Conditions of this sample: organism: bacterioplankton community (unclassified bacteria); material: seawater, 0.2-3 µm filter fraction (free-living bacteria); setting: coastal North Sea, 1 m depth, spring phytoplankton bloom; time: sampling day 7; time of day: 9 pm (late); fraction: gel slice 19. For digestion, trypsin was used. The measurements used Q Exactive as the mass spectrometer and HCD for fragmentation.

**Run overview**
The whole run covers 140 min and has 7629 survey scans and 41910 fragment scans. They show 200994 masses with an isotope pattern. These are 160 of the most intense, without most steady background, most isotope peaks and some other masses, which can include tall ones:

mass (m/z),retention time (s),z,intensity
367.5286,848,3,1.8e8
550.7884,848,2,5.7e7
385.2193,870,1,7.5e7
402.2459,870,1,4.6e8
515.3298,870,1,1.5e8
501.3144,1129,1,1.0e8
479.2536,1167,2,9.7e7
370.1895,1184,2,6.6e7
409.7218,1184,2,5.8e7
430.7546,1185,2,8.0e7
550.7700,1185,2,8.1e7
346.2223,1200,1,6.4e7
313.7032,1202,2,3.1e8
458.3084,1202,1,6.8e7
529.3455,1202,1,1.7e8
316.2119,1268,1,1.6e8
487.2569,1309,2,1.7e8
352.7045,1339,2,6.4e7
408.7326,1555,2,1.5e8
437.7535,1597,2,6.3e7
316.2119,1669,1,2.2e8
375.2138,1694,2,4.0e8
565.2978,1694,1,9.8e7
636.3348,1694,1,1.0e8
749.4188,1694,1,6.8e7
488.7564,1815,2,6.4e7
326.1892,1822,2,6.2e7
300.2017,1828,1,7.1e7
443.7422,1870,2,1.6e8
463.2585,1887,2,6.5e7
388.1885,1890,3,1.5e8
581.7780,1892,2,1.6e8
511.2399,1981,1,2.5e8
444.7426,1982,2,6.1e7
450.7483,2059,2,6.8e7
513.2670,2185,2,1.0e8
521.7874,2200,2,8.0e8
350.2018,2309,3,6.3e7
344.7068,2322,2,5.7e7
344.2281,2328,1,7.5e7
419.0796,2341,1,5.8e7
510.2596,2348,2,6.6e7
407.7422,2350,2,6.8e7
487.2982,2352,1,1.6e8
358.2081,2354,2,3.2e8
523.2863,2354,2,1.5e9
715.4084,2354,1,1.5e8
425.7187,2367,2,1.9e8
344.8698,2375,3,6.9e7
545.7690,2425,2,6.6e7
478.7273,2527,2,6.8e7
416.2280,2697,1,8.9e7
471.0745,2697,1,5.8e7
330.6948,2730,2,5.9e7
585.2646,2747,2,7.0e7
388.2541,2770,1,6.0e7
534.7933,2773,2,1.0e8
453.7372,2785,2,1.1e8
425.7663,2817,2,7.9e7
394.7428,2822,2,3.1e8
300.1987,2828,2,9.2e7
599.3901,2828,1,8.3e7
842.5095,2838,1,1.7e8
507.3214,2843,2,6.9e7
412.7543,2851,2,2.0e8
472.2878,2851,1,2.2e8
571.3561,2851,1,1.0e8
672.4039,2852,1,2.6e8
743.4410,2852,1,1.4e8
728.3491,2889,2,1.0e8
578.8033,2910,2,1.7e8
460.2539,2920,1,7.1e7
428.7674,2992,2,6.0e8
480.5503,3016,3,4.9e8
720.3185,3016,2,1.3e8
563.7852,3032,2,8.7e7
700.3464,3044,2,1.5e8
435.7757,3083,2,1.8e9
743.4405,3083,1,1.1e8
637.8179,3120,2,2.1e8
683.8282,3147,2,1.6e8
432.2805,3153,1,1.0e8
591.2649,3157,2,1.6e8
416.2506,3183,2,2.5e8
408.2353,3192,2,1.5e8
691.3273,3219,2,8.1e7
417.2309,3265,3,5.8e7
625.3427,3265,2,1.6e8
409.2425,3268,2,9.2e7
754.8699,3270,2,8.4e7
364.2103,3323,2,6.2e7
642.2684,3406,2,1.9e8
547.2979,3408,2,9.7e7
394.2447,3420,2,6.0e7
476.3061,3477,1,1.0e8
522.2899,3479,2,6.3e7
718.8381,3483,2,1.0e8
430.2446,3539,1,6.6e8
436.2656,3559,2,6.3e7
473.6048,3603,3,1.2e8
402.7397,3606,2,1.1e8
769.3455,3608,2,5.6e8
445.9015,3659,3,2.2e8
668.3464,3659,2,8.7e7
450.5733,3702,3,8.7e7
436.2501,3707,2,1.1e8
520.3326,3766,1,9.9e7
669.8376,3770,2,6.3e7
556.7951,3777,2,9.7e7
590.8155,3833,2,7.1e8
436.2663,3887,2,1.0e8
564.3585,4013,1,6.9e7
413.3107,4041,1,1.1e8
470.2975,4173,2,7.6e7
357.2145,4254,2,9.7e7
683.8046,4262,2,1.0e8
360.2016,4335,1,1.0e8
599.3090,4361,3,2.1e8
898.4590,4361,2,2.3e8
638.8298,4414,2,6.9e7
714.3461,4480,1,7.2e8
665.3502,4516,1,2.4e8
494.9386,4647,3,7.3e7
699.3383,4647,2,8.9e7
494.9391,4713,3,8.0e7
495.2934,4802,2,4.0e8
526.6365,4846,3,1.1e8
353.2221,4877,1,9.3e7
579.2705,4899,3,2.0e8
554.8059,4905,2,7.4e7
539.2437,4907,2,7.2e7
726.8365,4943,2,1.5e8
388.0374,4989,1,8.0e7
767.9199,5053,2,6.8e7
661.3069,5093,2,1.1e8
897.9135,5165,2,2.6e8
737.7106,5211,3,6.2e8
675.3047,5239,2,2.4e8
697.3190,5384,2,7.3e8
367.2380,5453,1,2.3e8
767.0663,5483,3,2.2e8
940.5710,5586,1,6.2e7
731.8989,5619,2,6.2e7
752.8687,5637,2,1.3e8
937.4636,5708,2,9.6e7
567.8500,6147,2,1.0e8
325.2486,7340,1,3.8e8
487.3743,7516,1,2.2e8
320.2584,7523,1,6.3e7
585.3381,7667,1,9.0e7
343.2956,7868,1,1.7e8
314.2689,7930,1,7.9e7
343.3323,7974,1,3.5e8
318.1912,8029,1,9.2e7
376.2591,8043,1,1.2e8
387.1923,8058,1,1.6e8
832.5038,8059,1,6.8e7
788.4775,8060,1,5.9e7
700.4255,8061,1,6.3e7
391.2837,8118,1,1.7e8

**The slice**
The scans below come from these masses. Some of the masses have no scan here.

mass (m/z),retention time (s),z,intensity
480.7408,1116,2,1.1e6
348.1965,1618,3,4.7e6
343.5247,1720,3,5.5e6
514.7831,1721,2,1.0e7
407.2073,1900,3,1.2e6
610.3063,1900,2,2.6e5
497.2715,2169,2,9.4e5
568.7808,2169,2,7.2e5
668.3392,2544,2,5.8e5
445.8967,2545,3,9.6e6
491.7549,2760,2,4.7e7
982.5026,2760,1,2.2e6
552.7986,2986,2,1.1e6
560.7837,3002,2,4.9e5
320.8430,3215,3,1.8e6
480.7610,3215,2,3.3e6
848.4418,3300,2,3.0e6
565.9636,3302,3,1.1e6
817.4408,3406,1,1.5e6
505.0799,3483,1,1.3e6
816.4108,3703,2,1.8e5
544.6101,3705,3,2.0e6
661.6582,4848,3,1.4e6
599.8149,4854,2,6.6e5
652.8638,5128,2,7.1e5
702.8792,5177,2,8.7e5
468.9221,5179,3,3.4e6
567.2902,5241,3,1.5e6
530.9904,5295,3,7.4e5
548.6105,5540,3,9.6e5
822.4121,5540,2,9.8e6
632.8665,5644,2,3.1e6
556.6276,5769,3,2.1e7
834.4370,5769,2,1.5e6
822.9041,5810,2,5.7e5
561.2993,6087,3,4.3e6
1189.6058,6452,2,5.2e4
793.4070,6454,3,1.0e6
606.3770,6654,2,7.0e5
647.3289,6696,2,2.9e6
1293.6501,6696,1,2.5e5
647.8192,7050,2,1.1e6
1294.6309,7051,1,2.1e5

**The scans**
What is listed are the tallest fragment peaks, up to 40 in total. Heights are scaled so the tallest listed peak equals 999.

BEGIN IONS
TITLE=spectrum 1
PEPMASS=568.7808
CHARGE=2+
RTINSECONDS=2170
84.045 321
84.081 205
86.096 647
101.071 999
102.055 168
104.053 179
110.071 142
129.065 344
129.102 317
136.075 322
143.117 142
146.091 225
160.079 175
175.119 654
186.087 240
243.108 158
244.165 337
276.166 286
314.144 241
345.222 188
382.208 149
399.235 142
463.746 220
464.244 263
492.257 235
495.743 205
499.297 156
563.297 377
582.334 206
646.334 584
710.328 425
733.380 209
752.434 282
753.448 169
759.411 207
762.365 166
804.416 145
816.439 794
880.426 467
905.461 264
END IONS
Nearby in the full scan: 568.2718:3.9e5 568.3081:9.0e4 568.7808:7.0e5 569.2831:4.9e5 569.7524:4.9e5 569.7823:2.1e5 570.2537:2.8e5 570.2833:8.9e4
Possible peptides:
1. AGQGIM[+15.9949]AM[+15.9949]GIR [99%]
Peak annotations: Q-NH3 immonium = 84.05, L/I immonium = 86.10, a2 = 101.07, M immonium = 104.05, b2 = 129.07, y1 = 175.12, internal-GQG = 243.11, b4 = 314.14, y3 = 345.22, y4 = 492.26, y5-CH4SO = 499.30, y5 = 563.30, y6-CH4SO = 646.33, y6 = 710.33, y7-CH4SO = 759.41, y8-CH4SO = 816.44, y8 = 880.43

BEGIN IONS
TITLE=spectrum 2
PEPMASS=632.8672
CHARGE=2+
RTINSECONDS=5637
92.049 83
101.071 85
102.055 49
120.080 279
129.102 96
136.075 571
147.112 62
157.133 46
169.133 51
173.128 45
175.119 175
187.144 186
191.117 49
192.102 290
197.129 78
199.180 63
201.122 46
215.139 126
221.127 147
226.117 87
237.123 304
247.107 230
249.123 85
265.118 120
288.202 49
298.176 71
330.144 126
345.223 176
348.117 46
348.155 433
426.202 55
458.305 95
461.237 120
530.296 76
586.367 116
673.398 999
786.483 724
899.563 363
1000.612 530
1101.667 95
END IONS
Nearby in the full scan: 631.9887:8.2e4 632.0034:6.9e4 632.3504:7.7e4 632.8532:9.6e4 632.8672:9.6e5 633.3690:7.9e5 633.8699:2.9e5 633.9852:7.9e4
Possible peptides:
1. YTTLISQLGLR [99%]
Peak annotations: Q immonium = 101.07, Y immonium = 136.08, internal-IS-CO = 173.13, y1 = 175.12, internal-TL-CO = 187.14, internal-TL-H2O = 197.13, internal-IS = 201.12, internal-TL = 215.14, a2 = 237.12, b2-H2O = 247.11, b2 = 265.12, y2 = 288.20, y3 = 345.22, b3-H2O = 348.16, y4 = 458.31, b4-H2O = 461.24, y5 = 586.37, y6 = 673.40, y7 = 786.48, y8 = 899.56, y9 = 1000.61, y10 = 1101.67

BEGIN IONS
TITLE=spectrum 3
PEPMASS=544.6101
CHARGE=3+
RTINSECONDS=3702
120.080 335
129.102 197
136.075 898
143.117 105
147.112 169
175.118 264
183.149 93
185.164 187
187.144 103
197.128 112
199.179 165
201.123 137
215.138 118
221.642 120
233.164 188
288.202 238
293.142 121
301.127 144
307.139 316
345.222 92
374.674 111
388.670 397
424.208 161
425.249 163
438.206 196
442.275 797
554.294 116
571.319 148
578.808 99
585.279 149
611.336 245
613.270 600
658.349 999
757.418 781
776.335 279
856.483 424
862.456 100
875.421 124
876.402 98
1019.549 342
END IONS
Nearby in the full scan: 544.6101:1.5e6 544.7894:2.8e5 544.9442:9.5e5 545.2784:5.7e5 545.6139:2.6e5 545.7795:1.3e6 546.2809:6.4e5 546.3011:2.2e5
Possible peptides:
1. PNTYHYVVSEPLGR [99%]
Peak annotations: Y immonium = 136.08, y1 = 175.12, y4++ = 221.64, internal-YH = 301.13, b5++ = 307.14, y3 = 345.22, b6++ = 388.67, y4-NH3 = 425.25, b7++ = 438.21, y4 = 442.28, y5-NH3 = 554.29, y5 = 571.32, y10++ = 578.81, a5 = 585.28, b5 = 613.27, y6 = 658.35, y7 = 757.42, b6 = 776.34, y8 = 856.48, y9 = 1019.55

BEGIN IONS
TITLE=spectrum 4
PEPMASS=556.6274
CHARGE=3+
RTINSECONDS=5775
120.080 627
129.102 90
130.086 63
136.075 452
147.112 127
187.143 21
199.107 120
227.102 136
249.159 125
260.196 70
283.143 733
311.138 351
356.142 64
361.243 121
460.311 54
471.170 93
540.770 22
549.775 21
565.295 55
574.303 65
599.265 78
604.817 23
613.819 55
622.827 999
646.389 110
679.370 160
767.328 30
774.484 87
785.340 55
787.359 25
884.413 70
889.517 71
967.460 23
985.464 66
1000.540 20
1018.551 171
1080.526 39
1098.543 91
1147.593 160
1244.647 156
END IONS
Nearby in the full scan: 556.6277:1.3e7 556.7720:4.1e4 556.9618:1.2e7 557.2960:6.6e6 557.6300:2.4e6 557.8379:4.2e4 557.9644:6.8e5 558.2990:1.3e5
Possible peptides:
1. FYIPEEDKWVTLK [99%]
Peak annotations: F immonium = 120.08, y1-H2O = 129.10, y1-NH3 = 130.09, Y immonium = 136.08, y1 = 147.11, internal-PE-CO = 199.11, internal-PE = 227.10, y2 = 260.20, a2 = 283.14, b2 = 311.14, internal-PEE = 356.14, y3 = 361.24, y4 = 460.31, internal-PEED = 471.17, y9-H2O++ = 565.30, y9++ = 574.30, internal-PEEDK = 599.27, y10-H2O++ = 613.82, y10++ = 622.83, y5 = 646.39, y11++ = 679.37, y6 = 774.48, internal-PEEDKW = 785.34, y7 = 889.52, y8-H2O = 1000.54, y8 = 1018.55, y9 = 1147.59, y10 = 1244.65

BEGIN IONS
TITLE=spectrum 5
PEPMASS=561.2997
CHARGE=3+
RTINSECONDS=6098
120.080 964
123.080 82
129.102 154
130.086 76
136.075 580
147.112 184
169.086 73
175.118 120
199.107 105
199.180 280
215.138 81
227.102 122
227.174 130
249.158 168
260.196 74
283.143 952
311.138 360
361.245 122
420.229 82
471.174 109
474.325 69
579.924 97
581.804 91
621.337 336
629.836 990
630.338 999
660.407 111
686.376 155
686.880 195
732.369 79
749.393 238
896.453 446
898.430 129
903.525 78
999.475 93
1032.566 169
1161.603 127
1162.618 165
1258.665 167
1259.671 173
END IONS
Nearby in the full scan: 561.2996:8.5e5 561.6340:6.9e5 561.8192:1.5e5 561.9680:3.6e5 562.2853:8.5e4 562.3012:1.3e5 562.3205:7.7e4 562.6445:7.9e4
Possible peptides: no confident match

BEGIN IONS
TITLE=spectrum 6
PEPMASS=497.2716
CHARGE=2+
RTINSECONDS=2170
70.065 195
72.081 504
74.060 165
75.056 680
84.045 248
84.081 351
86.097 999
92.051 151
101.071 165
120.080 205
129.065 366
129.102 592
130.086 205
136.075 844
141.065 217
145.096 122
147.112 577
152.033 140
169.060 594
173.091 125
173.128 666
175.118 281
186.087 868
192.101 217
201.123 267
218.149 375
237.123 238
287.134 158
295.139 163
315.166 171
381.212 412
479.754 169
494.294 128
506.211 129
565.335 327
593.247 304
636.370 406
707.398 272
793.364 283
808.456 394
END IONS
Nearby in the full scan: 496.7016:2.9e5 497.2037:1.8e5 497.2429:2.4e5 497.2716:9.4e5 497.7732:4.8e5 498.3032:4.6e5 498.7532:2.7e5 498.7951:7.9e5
Possible peptides:
1. GQTAAALYAK [99%]
Peak annotations: T immonium = 74.06, Q-NH3 immonium = 84.05, K-NH3 immonium = 84.08, L/I immonium = 86.10, Q immonium = 101.07, y1-H2O = 129.10, y1-NH3 = 130.09, Y immonium = 136.08, internal-TA-CO = 145.10, y1 = 147.11, b2-NH3 = 169.06, internal-TA = 173.09, b2 = 186.09, y2-NH3 = 201.12, y2 = 218.15, b3 = 287.13, internal-TAAA = 315.17, y3 = 381.21, y4 = 494.29, y5 = 565.34, y6 = 636.37, y7 = 707.40, y8 = 808.46

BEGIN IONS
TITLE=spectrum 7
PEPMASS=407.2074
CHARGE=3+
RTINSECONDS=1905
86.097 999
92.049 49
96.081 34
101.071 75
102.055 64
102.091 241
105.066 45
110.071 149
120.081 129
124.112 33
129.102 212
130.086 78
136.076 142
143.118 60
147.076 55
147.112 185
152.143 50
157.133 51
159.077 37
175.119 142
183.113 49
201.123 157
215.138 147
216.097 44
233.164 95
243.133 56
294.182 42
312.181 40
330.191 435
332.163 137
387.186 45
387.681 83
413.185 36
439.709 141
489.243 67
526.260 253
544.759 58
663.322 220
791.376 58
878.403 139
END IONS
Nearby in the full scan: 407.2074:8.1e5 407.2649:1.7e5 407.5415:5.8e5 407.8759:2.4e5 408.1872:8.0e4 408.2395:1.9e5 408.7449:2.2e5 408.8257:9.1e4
Possible peptides:
1. IEVSQHSTYR [99%]
Peak annotations: L/I immonium = 86.10, Q immonium = 101.07, E immonium = 102.06, H immonium = 110.07, Y immonium = 136.08, y1 = 175.12, a2 = 215.14, internal-SQ = 216.10, b2 = 243.13, y5++ = 332.16, y6-H2O++ = 387.19, y6-NH3++ = 387.68, y7++ = 439.71, y8++ = 489.24, y4 = 526.26, y9-H2O++ = 544.76, y5 = 663.32, y6 = 791.38, y7 = 878.40

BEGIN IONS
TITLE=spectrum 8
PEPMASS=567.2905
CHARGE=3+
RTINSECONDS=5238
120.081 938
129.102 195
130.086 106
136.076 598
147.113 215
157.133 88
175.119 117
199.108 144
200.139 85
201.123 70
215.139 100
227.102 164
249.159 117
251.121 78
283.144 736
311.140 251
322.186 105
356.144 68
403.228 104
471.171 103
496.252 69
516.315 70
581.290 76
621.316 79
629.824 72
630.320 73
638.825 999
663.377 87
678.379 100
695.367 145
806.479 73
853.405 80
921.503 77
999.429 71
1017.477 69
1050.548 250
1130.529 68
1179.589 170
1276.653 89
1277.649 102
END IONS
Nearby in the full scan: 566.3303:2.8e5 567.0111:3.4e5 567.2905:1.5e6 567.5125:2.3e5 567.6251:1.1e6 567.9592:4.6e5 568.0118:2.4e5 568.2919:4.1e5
Against scan 4, this peptide measures about 31.99 Da heavier. The peaks in common include that scan's b2 and y1. Shifted by that mass: that scan's y5 to 678.38, y6 to 806.48, y7 to 921.50, y8 to 1050.55, y9 to 1179.59.
Possible peptides:
1. FYIPEEDKW[+31.9898]VTLK [85%]
Peak annotations: F immonium = 120.08, y1-H2O = 129.10, y1-NH3 = 130.09, Y immonium = 136.08, y1 = 147.11, internal-PE-CO = 199.11, internal-VT = 201.12, internal-TL = 215.14, internal-PE = 227.10, a2 = 283.14, b2 = 311.14, internal-PEE = 356.14, internal-PEED = 471.17, y9-H2O++ = 581.29, y10-H2O++ = 629.82, y10-H2O++ isotope = 630.32, y10++ = 638.83, y5 = 678.38, y11++ = 695.37, y6 = 806.48, y7 = 921.50, y8 = 1050.55, y9 = 1179.59, y10 = 1276.65, y10 isotope = 1277.65

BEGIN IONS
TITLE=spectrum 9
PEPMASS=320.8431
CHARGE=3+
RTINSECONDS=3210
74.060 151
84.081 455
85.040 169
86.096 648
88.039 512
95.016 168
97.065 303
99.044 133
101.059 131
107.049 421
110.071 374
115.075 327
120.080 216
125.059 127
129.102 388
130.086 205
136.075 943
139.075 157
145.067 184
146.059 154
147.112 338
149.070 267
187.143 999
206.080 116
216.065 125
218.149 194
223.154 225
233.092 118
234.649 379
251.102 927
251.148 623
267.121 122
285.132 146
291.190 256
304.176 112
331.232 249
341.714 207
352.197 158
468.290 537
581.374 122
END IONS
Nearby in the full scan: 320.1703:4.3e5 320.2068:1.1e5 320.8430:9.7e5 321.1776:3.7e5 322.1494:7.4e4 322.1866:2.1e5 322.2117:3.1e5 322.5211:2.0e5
Possible peptides:
1. DYTIHLAK [99%]
Peak annotations: y1++ = 74.06, K-NH3 immonium = 84.08, L/I immonium = 86.10, a1 = 88.04, H immonium = 110.07, y1-H2O = 129.10, y1-NH3 = 130.09, Y immonium = 136.08, y1 = 147.11, y2 = 218.15, internal-IH-CO = 223.15, y4++ = 234.65, a2 = 251.10, internal-IH = 251.15, y5++ = 291.19, y3 = 331.23, y6++ = 341.71, internal-TIH = 352.20, y4 = 468.29, y5 = 581.37

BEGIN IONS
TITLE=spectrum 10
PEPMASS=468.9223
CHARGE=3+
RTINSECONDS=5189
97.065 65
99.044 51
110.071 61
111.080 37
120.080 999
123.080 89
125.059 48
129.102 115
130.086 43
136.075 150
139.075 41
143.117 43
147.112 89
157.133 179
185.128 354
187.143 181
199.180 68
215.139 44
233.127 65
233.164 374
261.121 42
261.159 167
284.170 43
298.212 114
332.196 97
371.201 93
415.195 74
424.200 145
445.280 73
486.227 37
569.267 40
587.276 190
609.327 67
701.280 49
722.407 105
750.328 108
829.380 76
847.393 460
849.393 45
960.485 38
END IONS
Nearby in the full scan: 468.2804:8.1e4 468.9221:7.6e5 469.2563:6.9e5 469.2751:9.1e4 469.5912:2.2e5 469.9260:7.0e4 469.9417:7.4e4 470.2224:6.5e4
Possible peptides:
1. FLALLPYTDSHK [99%]
Peak annotations: H immonium = 110.07, F immonium = 120.08, y1-H2O = 129.10, y1-NH3 = 130.09, Y immonium = 136.08, y1 = 147.11, internal-LA-CO = 157.13, internal-LA = 185.13, internal-PY-CO = 233.13, a2 = 233.16, internal-PY = 261.12, b2 = 261.16, y2 = 284.17, internal-LAL = 298.21, b3 = 332.20, y3 = 371.20, y7-H2O++ = 415.20, y7++ = 424.20, b4 = 445.28, y4 = 486.23, y5-H2O = 569.27, y5 = 587.28, y7-H2O = 829.38, y7 = 847.39, y8 = 960.49

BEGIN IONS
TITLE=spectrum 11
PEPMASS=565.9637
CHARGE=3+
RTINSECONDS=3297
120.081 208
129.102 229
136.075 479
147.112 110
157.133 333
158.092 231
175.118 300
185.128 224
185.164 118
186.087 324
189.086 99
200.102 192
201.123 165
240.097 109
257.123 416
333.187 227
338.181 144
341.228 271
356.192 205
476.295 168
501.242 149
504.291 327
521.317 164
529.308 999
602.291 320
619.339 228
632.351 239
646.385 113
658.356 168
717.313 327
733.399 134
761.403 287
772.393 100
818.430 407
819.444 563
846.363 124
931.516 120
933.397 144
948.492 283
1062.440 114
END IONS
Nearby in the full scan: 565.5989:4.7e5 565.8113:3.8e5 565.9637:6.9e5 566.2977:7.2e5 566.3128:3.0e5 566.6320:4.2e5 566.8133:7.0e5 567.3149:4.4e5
Possible peptides:
1. NAAVILNNNNEPVGTR [99%]
Peak annotations: a2 = 158.09, y1 = 175.12, b2 = 186.09, b3-NH3 = 240.10, b3 = 257.12, y3 = 333.19, b4-H2O = 338.18, b4 = 356.19, y5 = 529.31, y6 = 658.36, y7 = 772.39

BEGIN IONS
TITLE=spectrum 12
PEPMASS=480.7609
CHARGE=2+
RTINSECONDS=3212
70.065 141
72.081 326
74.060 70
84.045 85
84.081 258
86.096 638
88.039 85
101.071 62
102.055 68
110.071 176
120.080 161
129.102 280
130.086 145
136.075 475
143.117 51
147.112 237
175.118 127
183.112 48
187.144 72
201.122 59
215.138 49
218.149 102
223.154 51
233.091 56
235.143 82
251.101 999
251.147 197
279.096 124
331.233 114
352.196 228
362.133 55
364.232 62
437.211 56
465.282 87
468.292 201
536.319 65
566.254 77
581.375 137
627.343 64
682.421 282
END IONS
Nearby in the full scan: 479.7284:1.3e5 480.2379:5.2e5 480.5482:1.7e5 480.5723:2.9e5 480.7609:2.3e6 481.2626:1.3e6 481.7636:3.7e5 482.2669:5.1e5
Same neutral mass as scan 9, at another charge and at about the same time. Recurring here: that scan's y1, y2, y3, y4 and y5.
Possible peptides:
1. DYTIHLAK [99%]
Peak annotations: T immonium = 74.06, K-NH3 immonium = 84.08, L/I immonium = 86.10, a1 = 88.04, H immonium = 110.07, y1-H2O = 129.10, y1-NH3 = 130.09, Y immonium = 136.08, y1 = 147.11, internal-TI-CO = 187.14, y2-NH3 = 201.12, internal-TI = 215.14, y2 = 218.15, internal-IH-CO = 223.15, a2 = 251.10, internal-IH = 251.15, b2 = 279.10, y3 = 331.23, internal-TIH = 352.20, b3-H2O = 362.13, internal-IHL = 364.23, internal-TIHL = 465.28, y4 = 468.29, y5 = 581.38, y6 = 682.42

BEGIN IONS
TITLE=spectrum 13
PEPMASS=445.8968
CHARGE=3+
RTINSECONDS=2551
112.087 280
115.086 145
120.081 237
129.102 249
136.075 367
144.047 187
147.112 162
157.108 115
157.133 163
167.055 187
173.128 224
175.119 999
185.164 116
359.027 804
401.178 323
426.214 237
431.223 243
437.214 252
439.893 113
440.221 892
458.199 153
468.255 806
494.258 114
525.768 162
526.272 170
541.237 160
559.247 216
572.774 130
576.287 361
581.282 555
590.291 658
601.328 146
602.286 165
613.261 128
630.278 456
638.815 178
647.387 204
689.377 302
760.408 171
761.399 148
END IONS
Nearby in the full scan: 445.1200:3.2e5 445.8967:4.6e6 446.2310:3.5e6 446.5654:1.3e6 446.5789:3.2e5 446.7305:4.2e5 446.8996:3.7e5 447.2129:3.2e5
Possible peptides:
1. REDGTAIRFDR [99%]
Peak annotations: R-NH3 immonium = 112.09, F immonium = 120.08, y1-H2O = 157.11, y1 = 175.12, b3 = 401.18, y3 = 437.21, p-H2O+++ = 439.89, p-NH3+++ = 440.22, b4 = 458.20, y8++ = 468.26, y9++ = 525.77, y9++ isotope = 526.27, b5-H2O = 541.24, b5 = 559.25, b10-NH3++ = 572.77, y4-NH3 = 576.29, b10++ = 581.28, y10++ = 590.29, a6 = 602.29, b6-NH3 = 613.26, b6 = 630.28, y5-NH3 = 689.38, y6-NH3 = 760.41

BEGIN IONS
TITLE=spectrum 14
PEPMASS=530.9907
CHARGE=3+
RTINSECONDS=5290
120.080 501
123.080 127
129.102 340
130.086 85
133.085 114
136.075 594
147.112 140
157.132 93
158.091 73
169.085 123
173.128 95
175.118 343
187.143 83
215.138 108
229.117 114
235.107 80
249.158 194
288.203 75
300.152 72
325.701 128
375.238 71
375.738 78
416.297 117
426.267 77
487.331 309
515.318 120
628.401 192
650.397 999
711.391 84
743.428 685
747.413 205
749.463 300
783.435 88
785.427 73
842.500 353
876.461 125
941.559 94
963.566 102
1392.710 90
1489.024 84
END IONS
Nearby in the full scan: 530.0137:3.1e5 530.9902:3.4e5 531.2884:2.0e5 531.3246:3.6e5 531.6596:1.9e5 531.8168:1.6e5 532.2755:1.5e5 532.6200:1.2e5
Possible peptides: unidentified

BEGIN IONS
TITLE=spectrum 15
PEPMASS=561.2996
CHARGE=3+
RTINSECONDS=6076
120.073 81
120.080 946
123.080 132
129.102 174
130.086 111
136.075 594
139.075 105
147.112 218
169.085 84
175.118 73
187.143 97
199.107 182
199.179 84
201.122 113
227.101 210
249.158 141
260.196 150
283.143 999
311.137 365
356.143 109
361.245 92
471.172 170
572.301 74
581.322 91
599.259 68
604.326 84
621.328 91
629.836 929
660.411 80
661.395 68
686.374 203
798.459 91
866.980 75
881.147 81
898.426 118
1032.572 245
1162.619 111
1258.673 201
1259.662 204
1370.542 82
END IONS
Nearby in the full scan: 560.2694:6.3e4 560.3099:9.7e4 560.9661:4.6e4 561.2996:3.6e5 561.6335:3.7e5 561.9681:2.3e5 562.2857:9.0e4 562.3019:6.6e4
Possible peptides:
1. FYIPEED[+14.0157]KWVTLK [30%]
2. FYIPEE[+14.0157]DKWVTLK [30%]
3. FYIPEEDK[+14.0157]WVTLK [10%]
Positional isomers that this scan does not fully resolve.
Peak annotations for the leading candidate: F immonium = 120.08, y1-H2O = 129.10, y1-NH3 = 130.09, Y immonium = 136.08, y1 = 147.11, internal-PE-CO = 199.11, internal-VT = 201.12, internal-PE = 227.10, y2 = 260.20, a2 = 283.14, b2 = 311.14, internal-PEE = 356.14, y3 = 361.25, y9-H2O++ = 572.30, y10-NH3++ = 621.33, y10++ = 629.84, y11++ = 686.37, y8 = 1032.57, y10 = 1258.67

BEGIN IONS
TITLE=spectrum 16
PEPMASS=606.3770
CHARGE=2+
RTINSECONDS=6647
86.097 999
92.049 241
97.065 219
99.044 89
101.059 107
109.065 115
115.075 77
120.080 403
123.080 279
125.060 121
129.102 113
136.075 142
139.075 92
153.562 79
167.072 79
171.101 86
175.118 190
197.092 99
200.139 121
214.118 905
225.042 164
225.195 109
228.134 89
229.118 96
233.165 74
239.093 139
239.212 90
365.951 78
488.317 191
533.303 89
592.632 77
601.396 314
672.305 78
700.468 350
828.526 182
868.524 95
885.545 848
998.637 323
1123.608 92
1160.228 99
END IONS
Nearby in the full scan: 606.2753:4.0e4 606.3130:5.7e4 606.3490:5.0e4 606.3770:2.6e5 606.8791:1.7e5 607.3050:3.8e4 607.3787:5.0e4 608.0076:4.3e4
Possible peptides:
1. VNIGQVLISIR [99%]
Peak annotations: L/I immonium = 86.10, y1 = 175.12, b2-NH3 = 197.09, internal-NI-CO = 200.14, b2 = 214.12, internal-NI = 228.13, y4 = 488.32, y5 = 601.40, y6 = 700.47, y7 = 828.53, y8-NH3 = 868.52, y8 = 885.55, y9 = 998.64

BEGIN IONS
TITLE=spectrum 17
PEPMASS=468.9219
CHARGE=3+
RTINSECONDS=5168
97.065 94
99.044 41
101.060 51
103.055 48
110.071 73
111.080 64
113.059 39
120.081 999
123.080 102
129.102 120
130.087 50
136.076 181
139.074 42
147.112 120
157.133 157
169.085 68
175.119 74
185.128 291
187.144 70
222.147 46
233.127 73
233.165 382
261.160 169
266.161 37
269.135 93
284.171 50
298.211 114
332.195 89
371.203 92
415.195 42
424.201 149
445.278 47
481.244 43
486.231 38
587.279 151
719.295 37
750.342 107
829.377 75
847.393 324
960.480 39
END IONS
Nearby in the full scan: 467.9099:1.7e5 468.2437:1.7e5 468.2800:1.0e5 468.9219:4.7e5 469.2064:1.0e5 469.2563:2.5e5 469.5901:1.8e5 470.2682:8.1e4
Same precursor as scan 10 and at about the same time. The peaks in common include that scan's y1, y2, y3, y4, y5, y7, y7++ and y8.
Possible peptides:
1. FLALLPYTDSHK [99%]
Peak annotations: H immonium = 110.07, F immonium = 120.08, y1-H2O = 129.10, y1-NH3 = 130.09, Y immonium = 136.08, y1 = 147.11, internal-LA-CO = 157.13, internal-LA = 185.13, a2 = 233.17, b2 = 261.16, y2-H2O = 266.16, y2 = 284.17, internal-LAL = 298.21, b3 = 332.20, y3 = 371.20, y7-H2O++ = 415.20, y7++ = 424.20, b4 = 445.28, y4 = 486.23, y5 = 587.28, y6 = 750.34, y7-H2O = 829.38, y7 = 847.39, y8 = 960.48

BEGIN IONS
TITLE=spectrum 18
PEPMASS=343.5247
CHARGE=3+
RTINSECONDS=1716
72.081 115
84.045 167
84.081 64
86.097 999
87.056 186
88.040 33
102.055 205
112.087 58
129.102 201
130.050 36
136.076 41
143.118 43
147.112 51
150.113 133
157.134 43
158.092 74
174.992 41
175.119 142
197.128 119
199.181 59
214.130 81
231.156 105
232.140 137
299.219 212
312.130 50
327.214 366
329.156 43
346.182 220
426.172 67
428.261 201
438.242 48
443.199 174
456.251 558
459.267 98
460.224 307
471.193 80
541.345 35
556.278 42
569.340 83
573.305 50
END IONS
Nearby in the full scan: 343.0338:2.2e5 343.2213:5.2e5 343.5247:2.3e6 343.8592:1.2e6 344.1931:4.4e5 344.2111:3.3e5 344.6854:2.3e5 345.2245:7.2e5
Possible peptides:
1. RGIELNNGR [99%]
Peak annotations: E-H2O immonium = 84.05, L/I immonium = 86.10, N immonium = 87.06, E immonium = 102.06, R-NH3 immonium = 112.09, y1-NH3 = 158.09, y1 = 175.12, b2 = 214.13, y2 = 232.14, a3 = 299.22, b3 = 327.21, y3-NH3 = 329.16, y3 = 346.18, a4 = 428.26, b4-H2O = 438.24, y4-NH3 = 443.20, b4 = 456.25, y4 = 460.22, a5 = 541.35, y5-NH3 = 556.28, b5 = 569.34, y5 = 573.31

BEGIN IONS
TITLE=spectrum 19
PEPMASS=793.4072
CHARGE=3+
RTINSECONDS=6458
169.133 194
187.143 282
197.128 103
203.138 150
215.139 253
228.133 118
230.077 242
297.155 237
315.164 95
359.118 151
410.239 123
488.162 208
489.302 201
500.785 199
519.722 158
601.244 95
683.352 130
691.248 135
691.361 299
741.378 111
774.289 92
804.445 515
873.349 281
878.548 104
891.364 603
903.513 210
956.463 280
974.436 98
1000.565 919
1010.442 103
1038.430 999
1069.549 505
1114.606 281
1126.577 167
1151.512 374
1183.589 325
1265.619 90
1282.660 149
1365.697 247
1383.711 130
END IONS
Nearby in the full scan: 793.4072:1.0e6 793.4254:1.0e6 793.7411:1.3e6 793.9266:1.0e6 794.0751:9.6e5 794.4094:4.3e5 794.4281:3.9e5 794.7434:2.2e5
Possible peptides:
1. M[+15.9949]NHYETVFILNPVLSETQVK [90%]
Peak annotations: internal-PV-CO = 169.13, internal-PV = 197.13, internal-LN = 228.13, y9++ = 500.79, b8++ = 519.72, b5 = 691.25, y6 = 691.36, b6-H2O = 774.29, y7 = 804.45, b7-H2O = 873.35, b7 = 891.36, y8 = 903.51, b8-CH4SO = 974.44, y9 = 1000.57, a8 = 1010.44, b8 = 1038.43, y10 = 1114.61, b9 = 1151.51

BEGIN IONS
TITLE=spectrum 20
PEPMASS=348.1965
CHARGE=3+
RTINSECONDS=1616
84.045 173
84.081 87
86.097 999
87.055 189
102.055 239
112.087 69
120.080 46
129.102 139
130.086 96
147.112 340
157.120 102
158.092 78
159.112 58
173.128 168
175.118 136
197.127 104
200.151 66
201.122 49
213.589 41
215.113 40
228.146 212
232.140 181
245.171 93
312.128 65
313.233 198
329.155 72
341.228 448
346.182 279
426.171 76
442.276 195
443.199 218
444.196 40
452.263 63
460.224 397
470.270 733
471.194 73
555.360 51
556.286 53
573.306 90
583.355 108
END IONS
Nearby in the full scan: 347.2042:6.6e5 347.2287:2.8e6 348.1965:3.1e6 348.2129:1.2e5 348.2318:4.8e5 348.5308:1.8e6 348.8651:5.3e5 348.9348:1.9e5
Possible peptides:
1. RAIELNNGR [80%]
2. R[+14.0157]GIELNNGR [5%]
More than one peptide fits the precursor and some of the fragments.
Peak annotations for the leading candidate: E-H2O immonium = 84.05, L/I immonium = 86.10, N immonium = 87.06, E immonium = 102.06, R-NH3 immonium = 112.09, y1-NH3 = 158.09, y1 = 175.12, a2 = 200.15, y2-NH3 = 215.11, b2 = 228.15, y2 = 232.14, a3 = 313.23, y3-NH3 = 329.16, b3 = 341.23, y3 = 346.18, a4 = 442.28, y4-NH3 = 443.20, b4-H2O = 452.26, y4 = 460.22, b4 = 470.27, a5 = 555.36, y5-NH3 = 556.29, y5 = 573.31, b5 = 583.36

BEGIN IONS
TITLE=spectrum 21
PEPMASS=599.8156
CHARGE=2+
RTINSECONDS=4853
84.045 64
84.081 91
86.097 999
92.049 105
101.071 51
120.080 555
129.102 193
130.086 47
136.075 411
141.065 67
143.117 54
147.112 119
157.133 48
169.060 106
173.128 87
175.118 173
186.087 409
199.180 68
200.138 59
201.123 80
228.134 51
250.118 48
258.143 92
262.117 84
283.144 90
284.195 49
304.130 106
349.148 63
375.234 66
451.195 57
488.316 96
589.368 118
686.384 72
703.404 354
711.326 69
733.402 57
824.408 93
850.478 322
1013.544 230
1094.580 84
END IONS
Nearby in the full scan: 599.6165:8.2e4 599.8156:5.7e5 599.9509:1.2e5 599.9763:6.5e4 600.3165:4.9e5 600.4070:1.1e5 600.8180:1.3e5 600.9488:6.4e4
Possible peptides:
1. ANYFNTLSLR [99%]
Peak annotations: L/I immonium = 86.10, F immonium = 120.08, Y immonium = 136.08, b2-NH3 = 169.06, internal-LS-CO = 173.13, y1 = 175.12, b2 = 186.09, internal-LS = 201.12, internal-FN = 262.12, b3 = 349.15, y3 = 375.23, y4 = 488.32, y5 = 589.37, y6-NH3 = 686.38, y6 = 703.40, b7 = 824.41, y7 = 850.48, y8 = 1013.54

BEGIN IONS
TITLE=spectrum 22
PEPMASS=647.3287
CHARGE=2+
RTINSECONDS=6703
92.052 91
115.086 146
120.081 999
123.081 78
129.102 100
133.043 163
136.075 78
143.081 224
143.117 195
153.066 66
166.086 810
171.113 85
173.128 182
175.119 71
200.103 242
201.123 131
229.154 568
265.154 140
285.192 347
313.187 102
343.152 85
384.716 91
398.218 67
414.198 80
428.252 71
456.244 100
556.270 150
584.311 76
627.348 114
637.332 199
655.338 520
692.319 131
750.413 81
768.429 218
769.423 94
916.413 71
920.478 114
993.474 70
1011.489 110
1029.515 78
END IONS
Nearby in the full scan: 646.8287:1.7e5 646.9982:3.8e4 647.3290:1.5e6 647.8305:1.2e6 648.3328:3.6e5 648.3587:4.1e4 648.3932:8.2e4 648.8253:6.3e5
Possible peptides:
1. AAGVGGEILC[+57.0215]TVF [99%]
Peak annotations: a2 = 115.09, F immonium = 120.08, C(cam) immonium = 133.04, b2 = 143.08, y1 = 166.09, internal-TV-CO = 173.13, b3 = 200.10, internal-TV = 201.12, y2 = 265.15, a8 = 627.35, b8-H2O = 637.33, b8 = 655.34, b9-H2O = 750.41, b9 = 768.43, b11-H2O = 1011.49, b11 = 1029.52

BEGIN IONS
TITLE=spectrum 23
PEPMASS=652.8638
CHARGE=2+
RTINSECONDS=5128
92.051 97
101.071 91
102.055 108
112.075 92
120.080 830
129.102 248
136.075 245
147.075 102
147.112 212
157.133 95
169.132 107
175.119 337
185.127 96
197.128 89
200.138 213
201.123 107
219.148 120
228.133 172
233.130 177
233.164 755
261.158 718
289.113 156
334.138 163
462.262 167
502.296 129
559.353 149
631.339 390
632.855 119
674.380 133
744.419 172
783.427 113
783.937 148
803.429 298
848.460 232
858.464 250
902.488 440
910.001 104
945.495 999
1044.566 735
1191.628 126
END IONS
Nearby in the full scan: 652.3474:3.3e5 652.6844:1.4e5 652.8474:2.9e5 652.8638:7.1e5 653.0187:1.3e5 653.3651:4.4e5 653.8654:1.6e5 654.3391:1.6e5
Possible peptides:
1. IFVSNIEEVVR [99%]
Peak annotations: E immonium = 102.06, F immonium = 120.08, y1 = 175.12, internal-NI-CO = 200.14, internal-NI = 228.13, a2 = 233.16, b2 = 261.16, y4 = 502.30, y5 = 631.34, b6 = 674.38, y6 = 744.42, b7 = 803.43, y7 = 858.46, y8 = 945.50, y9 = 1044.57, y10 = 1191.63

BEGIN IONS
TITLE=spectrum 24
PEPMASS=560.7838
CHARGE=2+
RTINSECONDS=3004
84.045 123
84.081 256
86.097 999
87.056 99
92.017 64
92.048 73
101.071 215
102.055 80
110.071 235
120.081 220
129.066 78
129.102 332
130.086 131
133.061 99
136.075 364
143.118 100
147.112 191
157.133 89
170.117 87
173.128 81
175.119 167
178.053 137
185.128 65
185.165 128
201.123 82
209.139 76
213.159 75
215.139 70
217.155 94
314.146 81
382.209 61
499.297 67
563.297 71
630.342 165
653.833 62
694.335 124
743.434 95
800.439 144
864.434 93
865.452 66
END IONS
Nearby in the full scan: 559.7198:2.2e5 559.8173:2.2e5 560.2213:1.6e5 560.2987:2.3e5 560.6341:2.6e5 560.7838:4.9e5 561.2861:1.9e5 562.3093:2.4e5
Against scan 1, this peptide measures about 15.99 Da lighter. Shared peaks include scan 1's b2, b4, y1 and y5. Shifted by that mass: scan 1's y6 to 694.34.
Possible peptides:
1. AGQGIMAM[+15.9949]GIR [95%]
Peak annotations: Q-NH3 immonium = 84.05, L/I immonium = 86.10, a2 = 101.07, b2 = 129.07, y1 = 175.12, b4 = 314.15, y5-CH4SO = 499.30, y5 = 563.30, y6-CH4SO = 630.34, y6 = 694.34, y8-CH4SO = 800.44

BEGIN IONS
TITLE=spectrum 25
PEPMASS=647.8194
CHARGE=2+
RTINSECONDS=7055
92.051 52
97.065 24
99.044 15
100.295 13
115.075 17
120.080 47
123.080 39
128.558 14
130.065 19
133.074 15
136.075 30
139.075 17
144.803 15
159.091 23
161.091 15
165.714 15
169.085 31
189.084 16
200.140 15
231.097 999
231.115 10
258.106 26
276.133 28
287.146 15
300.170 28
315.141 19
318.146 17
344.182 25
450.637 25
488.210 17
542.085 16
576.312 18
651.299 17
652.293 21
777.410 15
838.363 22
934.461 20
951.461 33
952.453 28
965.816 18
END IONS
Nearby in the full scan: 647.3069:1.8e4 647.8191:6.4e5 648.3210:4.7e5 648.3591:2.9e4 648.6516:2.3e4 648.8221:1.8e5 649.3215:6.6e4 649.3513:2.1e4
Possible peptides:
1. TSSTFQWLIPD [98%]
Peak annotations: F immonium = 120.08, W immonium = 159.09, a2 = 161.09, b2 = 189.08, y2 = 231.10, b3-H2O = 258.11, internal-FQ = 276.13, internal-WL = 300.17, y3 = 344.18, b6 = 652.29, b7 = 838.36, b8 = 951.46

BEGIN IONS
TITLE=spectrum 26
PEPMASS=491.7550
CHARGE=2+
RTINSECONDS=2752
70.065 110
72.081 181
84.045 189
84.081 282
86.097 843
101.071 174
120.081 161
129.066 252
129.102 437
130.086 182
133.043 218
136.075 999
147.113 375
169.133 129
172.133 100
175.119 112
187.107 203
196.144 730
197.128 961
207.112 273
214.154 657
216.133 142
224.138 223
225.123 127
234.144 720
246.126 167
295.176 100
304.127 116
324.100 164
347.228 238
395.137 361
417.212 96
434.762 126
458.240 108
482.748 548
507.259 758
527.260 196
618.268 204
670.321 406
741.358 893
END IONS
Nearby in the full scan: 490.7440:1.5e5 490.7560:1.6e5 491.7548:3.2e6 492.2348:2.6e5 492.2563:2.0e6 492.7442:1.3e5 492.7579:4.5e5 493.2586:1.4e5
Possible peptides:
1. QIAYC[+57.0215]ISK [99%]
Peak annotations: Q-NH3 immonium = 84.05, K-NH3 immonium = 84.08, L/I immonium = 86.10, a1 = 101.07, y1-H2O = 129.10, y1-NH3 = 130.09, C(cam) immonium = 133.04, Y immonium = 136.08, y1 = 147.11, a2 = 214.15, y2-H2O = 216.13, b2-H2O = 224.14, b2-NH3 = 225.12, y2 = 234.14, b3-H2O = 295.18, internal-YC[+57.0215] = 324.10, y3 = 347.23, internal-AYC[+57.0215] = 395.14, b4-H2O = 458.24, p-H2O++ = 482.75, y4 = 507.26, b5-H2O = 618.27, y5 = 670.32, y6 = 741.36

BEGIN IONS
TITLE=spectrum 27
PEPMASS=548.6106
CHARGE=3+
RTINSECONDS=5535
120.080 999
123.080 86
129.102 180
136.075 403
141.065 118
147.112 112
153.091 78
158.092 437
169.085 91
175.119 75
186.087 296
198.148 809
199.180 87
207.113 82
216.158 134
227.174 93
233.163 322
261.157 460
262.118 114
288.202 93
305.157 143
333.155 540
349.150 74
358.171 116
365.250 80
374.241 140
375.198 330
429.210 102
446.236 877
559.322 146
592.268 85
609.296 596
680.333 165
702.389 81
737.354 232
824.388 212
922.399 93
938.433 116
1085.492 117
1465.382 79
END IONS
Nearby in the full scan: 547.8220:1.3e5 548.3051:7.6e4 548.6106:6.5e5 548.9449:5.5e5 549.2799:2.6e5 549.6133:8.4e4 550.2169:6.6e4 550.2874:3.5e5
Possible peptides:
1. NAFILFNSGAYANNK [99%]
Peak annotations: F immonium = 120.08, y1-H2O = 129.10, Y immonium = 136.08, y1 = 147.11, a2 = 158.09, b2 = 186.09, internal-IL-CO = 199.18, internal-IL = 227.17, y2 = 261.16, internal-FN = 262.12, y5++ = 305.16, b3 = 333.16, internal-FNS = 349.15, y3-NH3 = 358.17, internal-FIL = 374.24, y3 = 375.20, b4-NH3 = 429.21, b4 = 446.24, b5 = 559.32, y5-NH3 = 592.27, y5 = 609.30, y6 = 680.33, y7 = 737.35, y8 = 824.39, y9 = 938.43, y10 = 1085.49

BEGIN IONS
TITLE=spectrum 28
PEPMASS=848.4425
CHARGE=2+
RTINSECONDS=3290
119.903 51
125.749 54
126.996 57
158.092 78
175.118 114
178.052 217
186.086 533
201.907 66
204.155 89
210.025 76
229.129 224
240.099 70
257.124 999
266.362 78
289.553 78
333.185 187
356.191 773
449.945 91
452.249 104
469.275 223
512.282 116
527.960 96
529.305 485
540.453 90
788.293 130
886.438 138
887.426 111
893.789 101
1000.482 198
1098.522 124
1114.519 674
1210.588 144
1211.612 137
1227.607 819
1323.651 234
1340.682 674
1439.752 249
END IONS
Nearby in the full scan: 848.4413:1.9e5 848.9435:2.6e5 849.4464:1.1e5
The same neutral mass as scan 11, at another charge and at about the same time. Shared peaks include scan 11's b2, b3, b4, y1, y3 and y5.
Possible peptides:
1. NAAVILNNNNEPVGTR [99%]
Peak annotations: a2 = 158.09, y1 = 175.12, b2 = 186.09, a3 = 229.13, b3-NH3 = 240.10, b3 = 257.12, y3 = 333.19, b4 = 356.19, b5-NH3 = 452.25, b5 = 469.28, y5-NH3 = 512.28, y5 = 529.31, y8 = 886.44, y9 = 1000.48, y10 = 1114.52, y11 = 1227.61, y12-NH3 = 1323.65, y12 = 1340.68, y13 = 1439.75

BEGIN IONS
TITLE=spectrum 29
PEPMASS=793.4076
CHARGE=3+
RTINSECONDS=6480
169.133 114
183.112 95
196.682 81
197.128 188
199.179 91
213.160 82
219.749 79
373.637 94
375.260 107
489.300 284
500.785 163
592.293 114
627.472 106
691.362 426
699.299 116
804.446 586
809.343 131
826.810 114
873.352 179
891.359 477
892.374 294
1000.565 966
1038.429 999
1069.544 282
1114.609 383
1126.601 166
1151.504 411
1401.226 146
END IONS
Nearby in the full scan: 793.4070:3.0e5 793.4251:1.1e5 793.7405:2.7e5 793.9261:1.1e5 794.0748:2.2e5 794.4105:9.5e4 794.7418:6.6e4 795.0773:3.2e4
The same precursor as scan 19 and at about the same time. The peaks in common include that scan's b7, b8, b9, y6, y7, y9, y9++ and y10.
Possible peptides:
1. M[+15.9949]NHYETVFILNPVLSETQVK [90%]
Peak annotations: internal-PV-CO = 169.13, internal-PV = 197.13, internal-VL = 213.16, y9++ = 500.79, y6 = 691.36, y7 = 804.45, b7-H2O = 873.35, b7 = 891.36, y9 = 1000.57, b8 = 1038.43, y10 = 1114.61, b9 = 1151.50

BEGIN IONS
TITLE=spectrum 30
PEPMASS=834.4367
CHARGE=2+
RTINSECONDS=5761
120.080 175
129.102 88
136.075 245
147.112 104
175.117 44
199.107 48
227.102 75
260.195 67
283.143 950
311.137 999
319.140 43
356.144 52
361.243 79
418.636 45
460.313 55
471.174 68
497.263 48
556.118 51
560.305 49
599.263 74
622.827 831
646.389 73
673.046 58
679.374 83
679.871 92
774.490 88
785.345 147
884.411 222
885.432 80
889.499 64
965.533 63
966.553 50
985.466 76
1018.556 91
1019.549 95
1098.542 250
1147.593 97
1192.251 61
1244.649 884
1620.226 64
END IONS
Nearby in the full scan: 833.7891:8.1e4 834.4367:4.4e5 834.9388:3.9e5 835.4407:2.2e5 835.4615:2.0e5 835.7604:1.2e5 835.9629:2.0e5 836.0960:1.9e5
Same neutral mass as scan 4, in a different charge state and at about the same time. Recurring here: that scan's y4, y5, y6, y8, y9, y10, y10++ and y11++.
Possible peptides:
1. FYIPEEDKWVTLK [99%]
Peak annotations: F immonium = 120.08, y1-H2O = 129.10, Y immonium = 136.08, y1 = 147.11, internal-PE-CO = 199.11, internal-PE = 227.10, y2 = 260.20, a2 = 283.14, b2 = 311.14, internal-PEE = 356.14, y3 = 361.24, y4 = 460.31, internal-PEED = 471.17, internal-PEEDK = 599.26, y10++ = 622.83, y5 = 646.39, y11++ = 679.37, y11++ isotope = 679.87, y6 = 774.49, internal-PEEDKW = 785.35, y8 = 1018.56, y9 = 1147.59, y10 = 1244.65

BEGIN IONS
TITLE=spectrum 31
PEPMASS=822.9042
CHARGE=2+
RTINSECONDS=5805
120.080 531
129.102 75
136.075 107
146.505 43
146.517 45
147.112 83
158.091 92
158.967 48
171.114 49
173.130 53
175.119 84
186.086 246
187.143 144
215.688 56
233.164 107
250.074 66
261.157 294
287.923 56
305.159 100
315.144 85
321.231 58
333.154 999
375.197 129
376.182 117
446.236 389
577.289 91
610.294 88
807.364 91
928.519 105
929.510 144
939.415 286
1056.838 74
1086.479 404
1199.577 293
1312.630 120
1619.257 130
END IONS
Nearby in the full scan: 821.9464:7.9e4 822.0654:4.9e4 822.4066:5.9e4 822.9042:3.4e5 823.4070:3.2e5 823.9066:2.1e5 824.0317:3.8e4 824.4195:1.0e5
Relative to scan 27, the neutral mass is about 0.98 Da heavier. Recurring here: scan 27's b2, b3, b4, y1 and y2. Shifted by that mass: that scan's y3 to 376.18, y5 to 610.29, y9 to 939.42, y10 to 1086.48.
Possible peptides:
1. NAFILFNSGAYAN[+0.9840]NK [80%]
2. NAFILFN[+0.9840]SGAYANNK [5%]
3. NAFILFNSGAYANN[+0.9840]K [5%]
Positional isomers that this scan does not fully resolve.
Peak annotations for the leading candidate: F immonium = 120.08, y1-H2O = 129.10, Y immonium = 136.08, y1 = 147.11, a2 = 158.09, b2 = 186.09, y2 = 261.16, a3 = 305.16, b3-H2O = 315.14, b3 = 333.15, y3 = 376.18, b4 = 446.24, y5 = 610.29, y8-H2O = 807.36, y9 = 939.42, y10 = 1086.48, y11 = 1199.58, y12 = 1312.63

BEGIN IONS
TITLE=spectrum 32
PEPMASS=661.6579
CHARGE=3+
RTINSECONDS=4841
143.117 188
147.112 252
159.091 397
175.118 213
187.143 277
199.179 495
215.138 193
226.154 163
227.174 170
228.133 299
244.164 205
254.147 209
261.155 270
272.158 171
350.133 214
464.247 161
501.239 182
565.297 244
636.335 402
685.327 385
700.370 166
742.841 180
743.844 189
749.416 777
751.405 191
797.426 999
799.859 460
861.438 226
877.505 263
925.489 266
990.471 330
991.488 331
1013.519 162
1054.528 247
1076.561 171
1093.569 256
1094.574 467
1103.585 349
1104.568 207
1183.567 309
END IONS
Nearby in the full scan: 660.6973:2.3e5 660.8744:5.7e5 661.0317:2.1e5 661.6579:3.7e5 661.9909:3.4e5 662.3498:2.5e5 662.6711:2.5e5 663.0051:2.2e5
Possible peptides:
1. LGTLNDWEEQPAKYYR [99%]
Peak annotations: a2 = 143.12, W immonium = 159.09, y1 = 175.12, a3 = 244.16, b3-H2O = 254.15, b3 = 272.16, y3 = 501.24, y10++ = 685.33, y5 = 700.37, y11++ = 742.84, y6 = 797.43, y12++ = 799.86, y7 = 925.49, y8 = 1054.53, y9 = 1183.57

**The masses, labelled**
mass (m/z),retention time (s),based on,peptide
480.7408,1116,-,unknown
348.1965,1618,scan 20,RAIELNNGR (uncertain)
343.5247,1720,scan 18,RGIELNNGR
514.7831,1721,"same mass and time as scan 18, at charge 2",RGIELNNGR
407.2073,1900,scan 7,IEVSQHSTYR
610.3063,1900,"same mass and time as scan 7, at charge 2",IEVSQHSTYR
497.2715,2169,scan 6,GQTAAALYAK
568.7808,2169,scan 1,AGQGIM[+15.9949]AM[+15.9949]GIR
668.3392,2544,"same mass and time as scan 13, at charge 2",REDGTAIRFDR
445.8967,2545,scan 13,REDGTAIRFDR
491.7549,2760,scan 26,QIAYC[+57.0215]ISK
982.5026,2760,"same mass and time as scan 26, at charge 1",QIAYC[+57.0215]ISK
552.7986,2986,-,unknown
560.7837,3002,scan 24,AGQGIMAM[+15.9949]GIR
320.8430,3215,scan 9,DYTIHLAK
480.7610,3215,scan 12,DYTIHLAK
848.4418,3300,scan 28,NAAVILNNNNEPVGTR
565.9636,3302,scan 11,NAAVILNNNNEPVGTR
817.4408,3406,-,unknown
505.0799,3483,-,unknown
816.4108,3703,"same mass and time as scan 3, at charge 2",PNTYHYVVSEPLGR
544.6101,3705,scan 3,PNTYHYVVSEPLGR
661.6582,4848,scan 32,LGTLNDWEEQPAKYYR
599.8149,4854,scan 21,ANYFNTLSLR
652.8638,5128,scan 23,IFVSNIEEVVR
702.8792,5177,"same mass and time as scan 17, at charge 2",FLALLPYTDSHK
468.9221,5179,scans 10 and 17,FLALLPYTDSHK
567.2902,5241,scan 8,FYIPEEDKW[+31.9898]VTLK
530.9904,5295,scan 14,unknown
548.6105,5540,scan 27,NAFILFNSGAYANNK
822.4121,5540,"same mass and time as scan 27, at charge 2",NAFILFNSGAYANNK
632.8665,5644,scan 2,YTTLISQLGLR
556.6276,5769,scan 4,FYIPEEDKWVTLK
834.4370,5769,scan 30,FYIPEEDKWVTLK
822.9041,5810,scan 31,NAFILFNSGAYAN[+0.9840]NK (site uncertain)
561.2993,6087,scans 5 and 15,FYIPEED[+14.0157]KWVTLK (only a guess)
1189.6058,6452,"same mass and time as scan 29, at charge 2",M[+15.9949]NHYETVFILNPVLSETQVK
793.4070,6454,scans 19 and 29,M[+15.9949]NHYETVFILNPVLSETQVK
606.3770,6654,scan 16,VNIGQVLISIR
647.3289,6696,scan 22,AAGVGGEILC[+57.0215]TVF
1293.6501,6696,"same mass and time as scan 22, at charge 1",AAGVGGEILC[+57.0215]TVF
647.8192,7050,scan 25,TSSTFQWLIPD
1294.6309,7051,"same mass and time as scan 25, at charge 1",TSSTFQWLIPD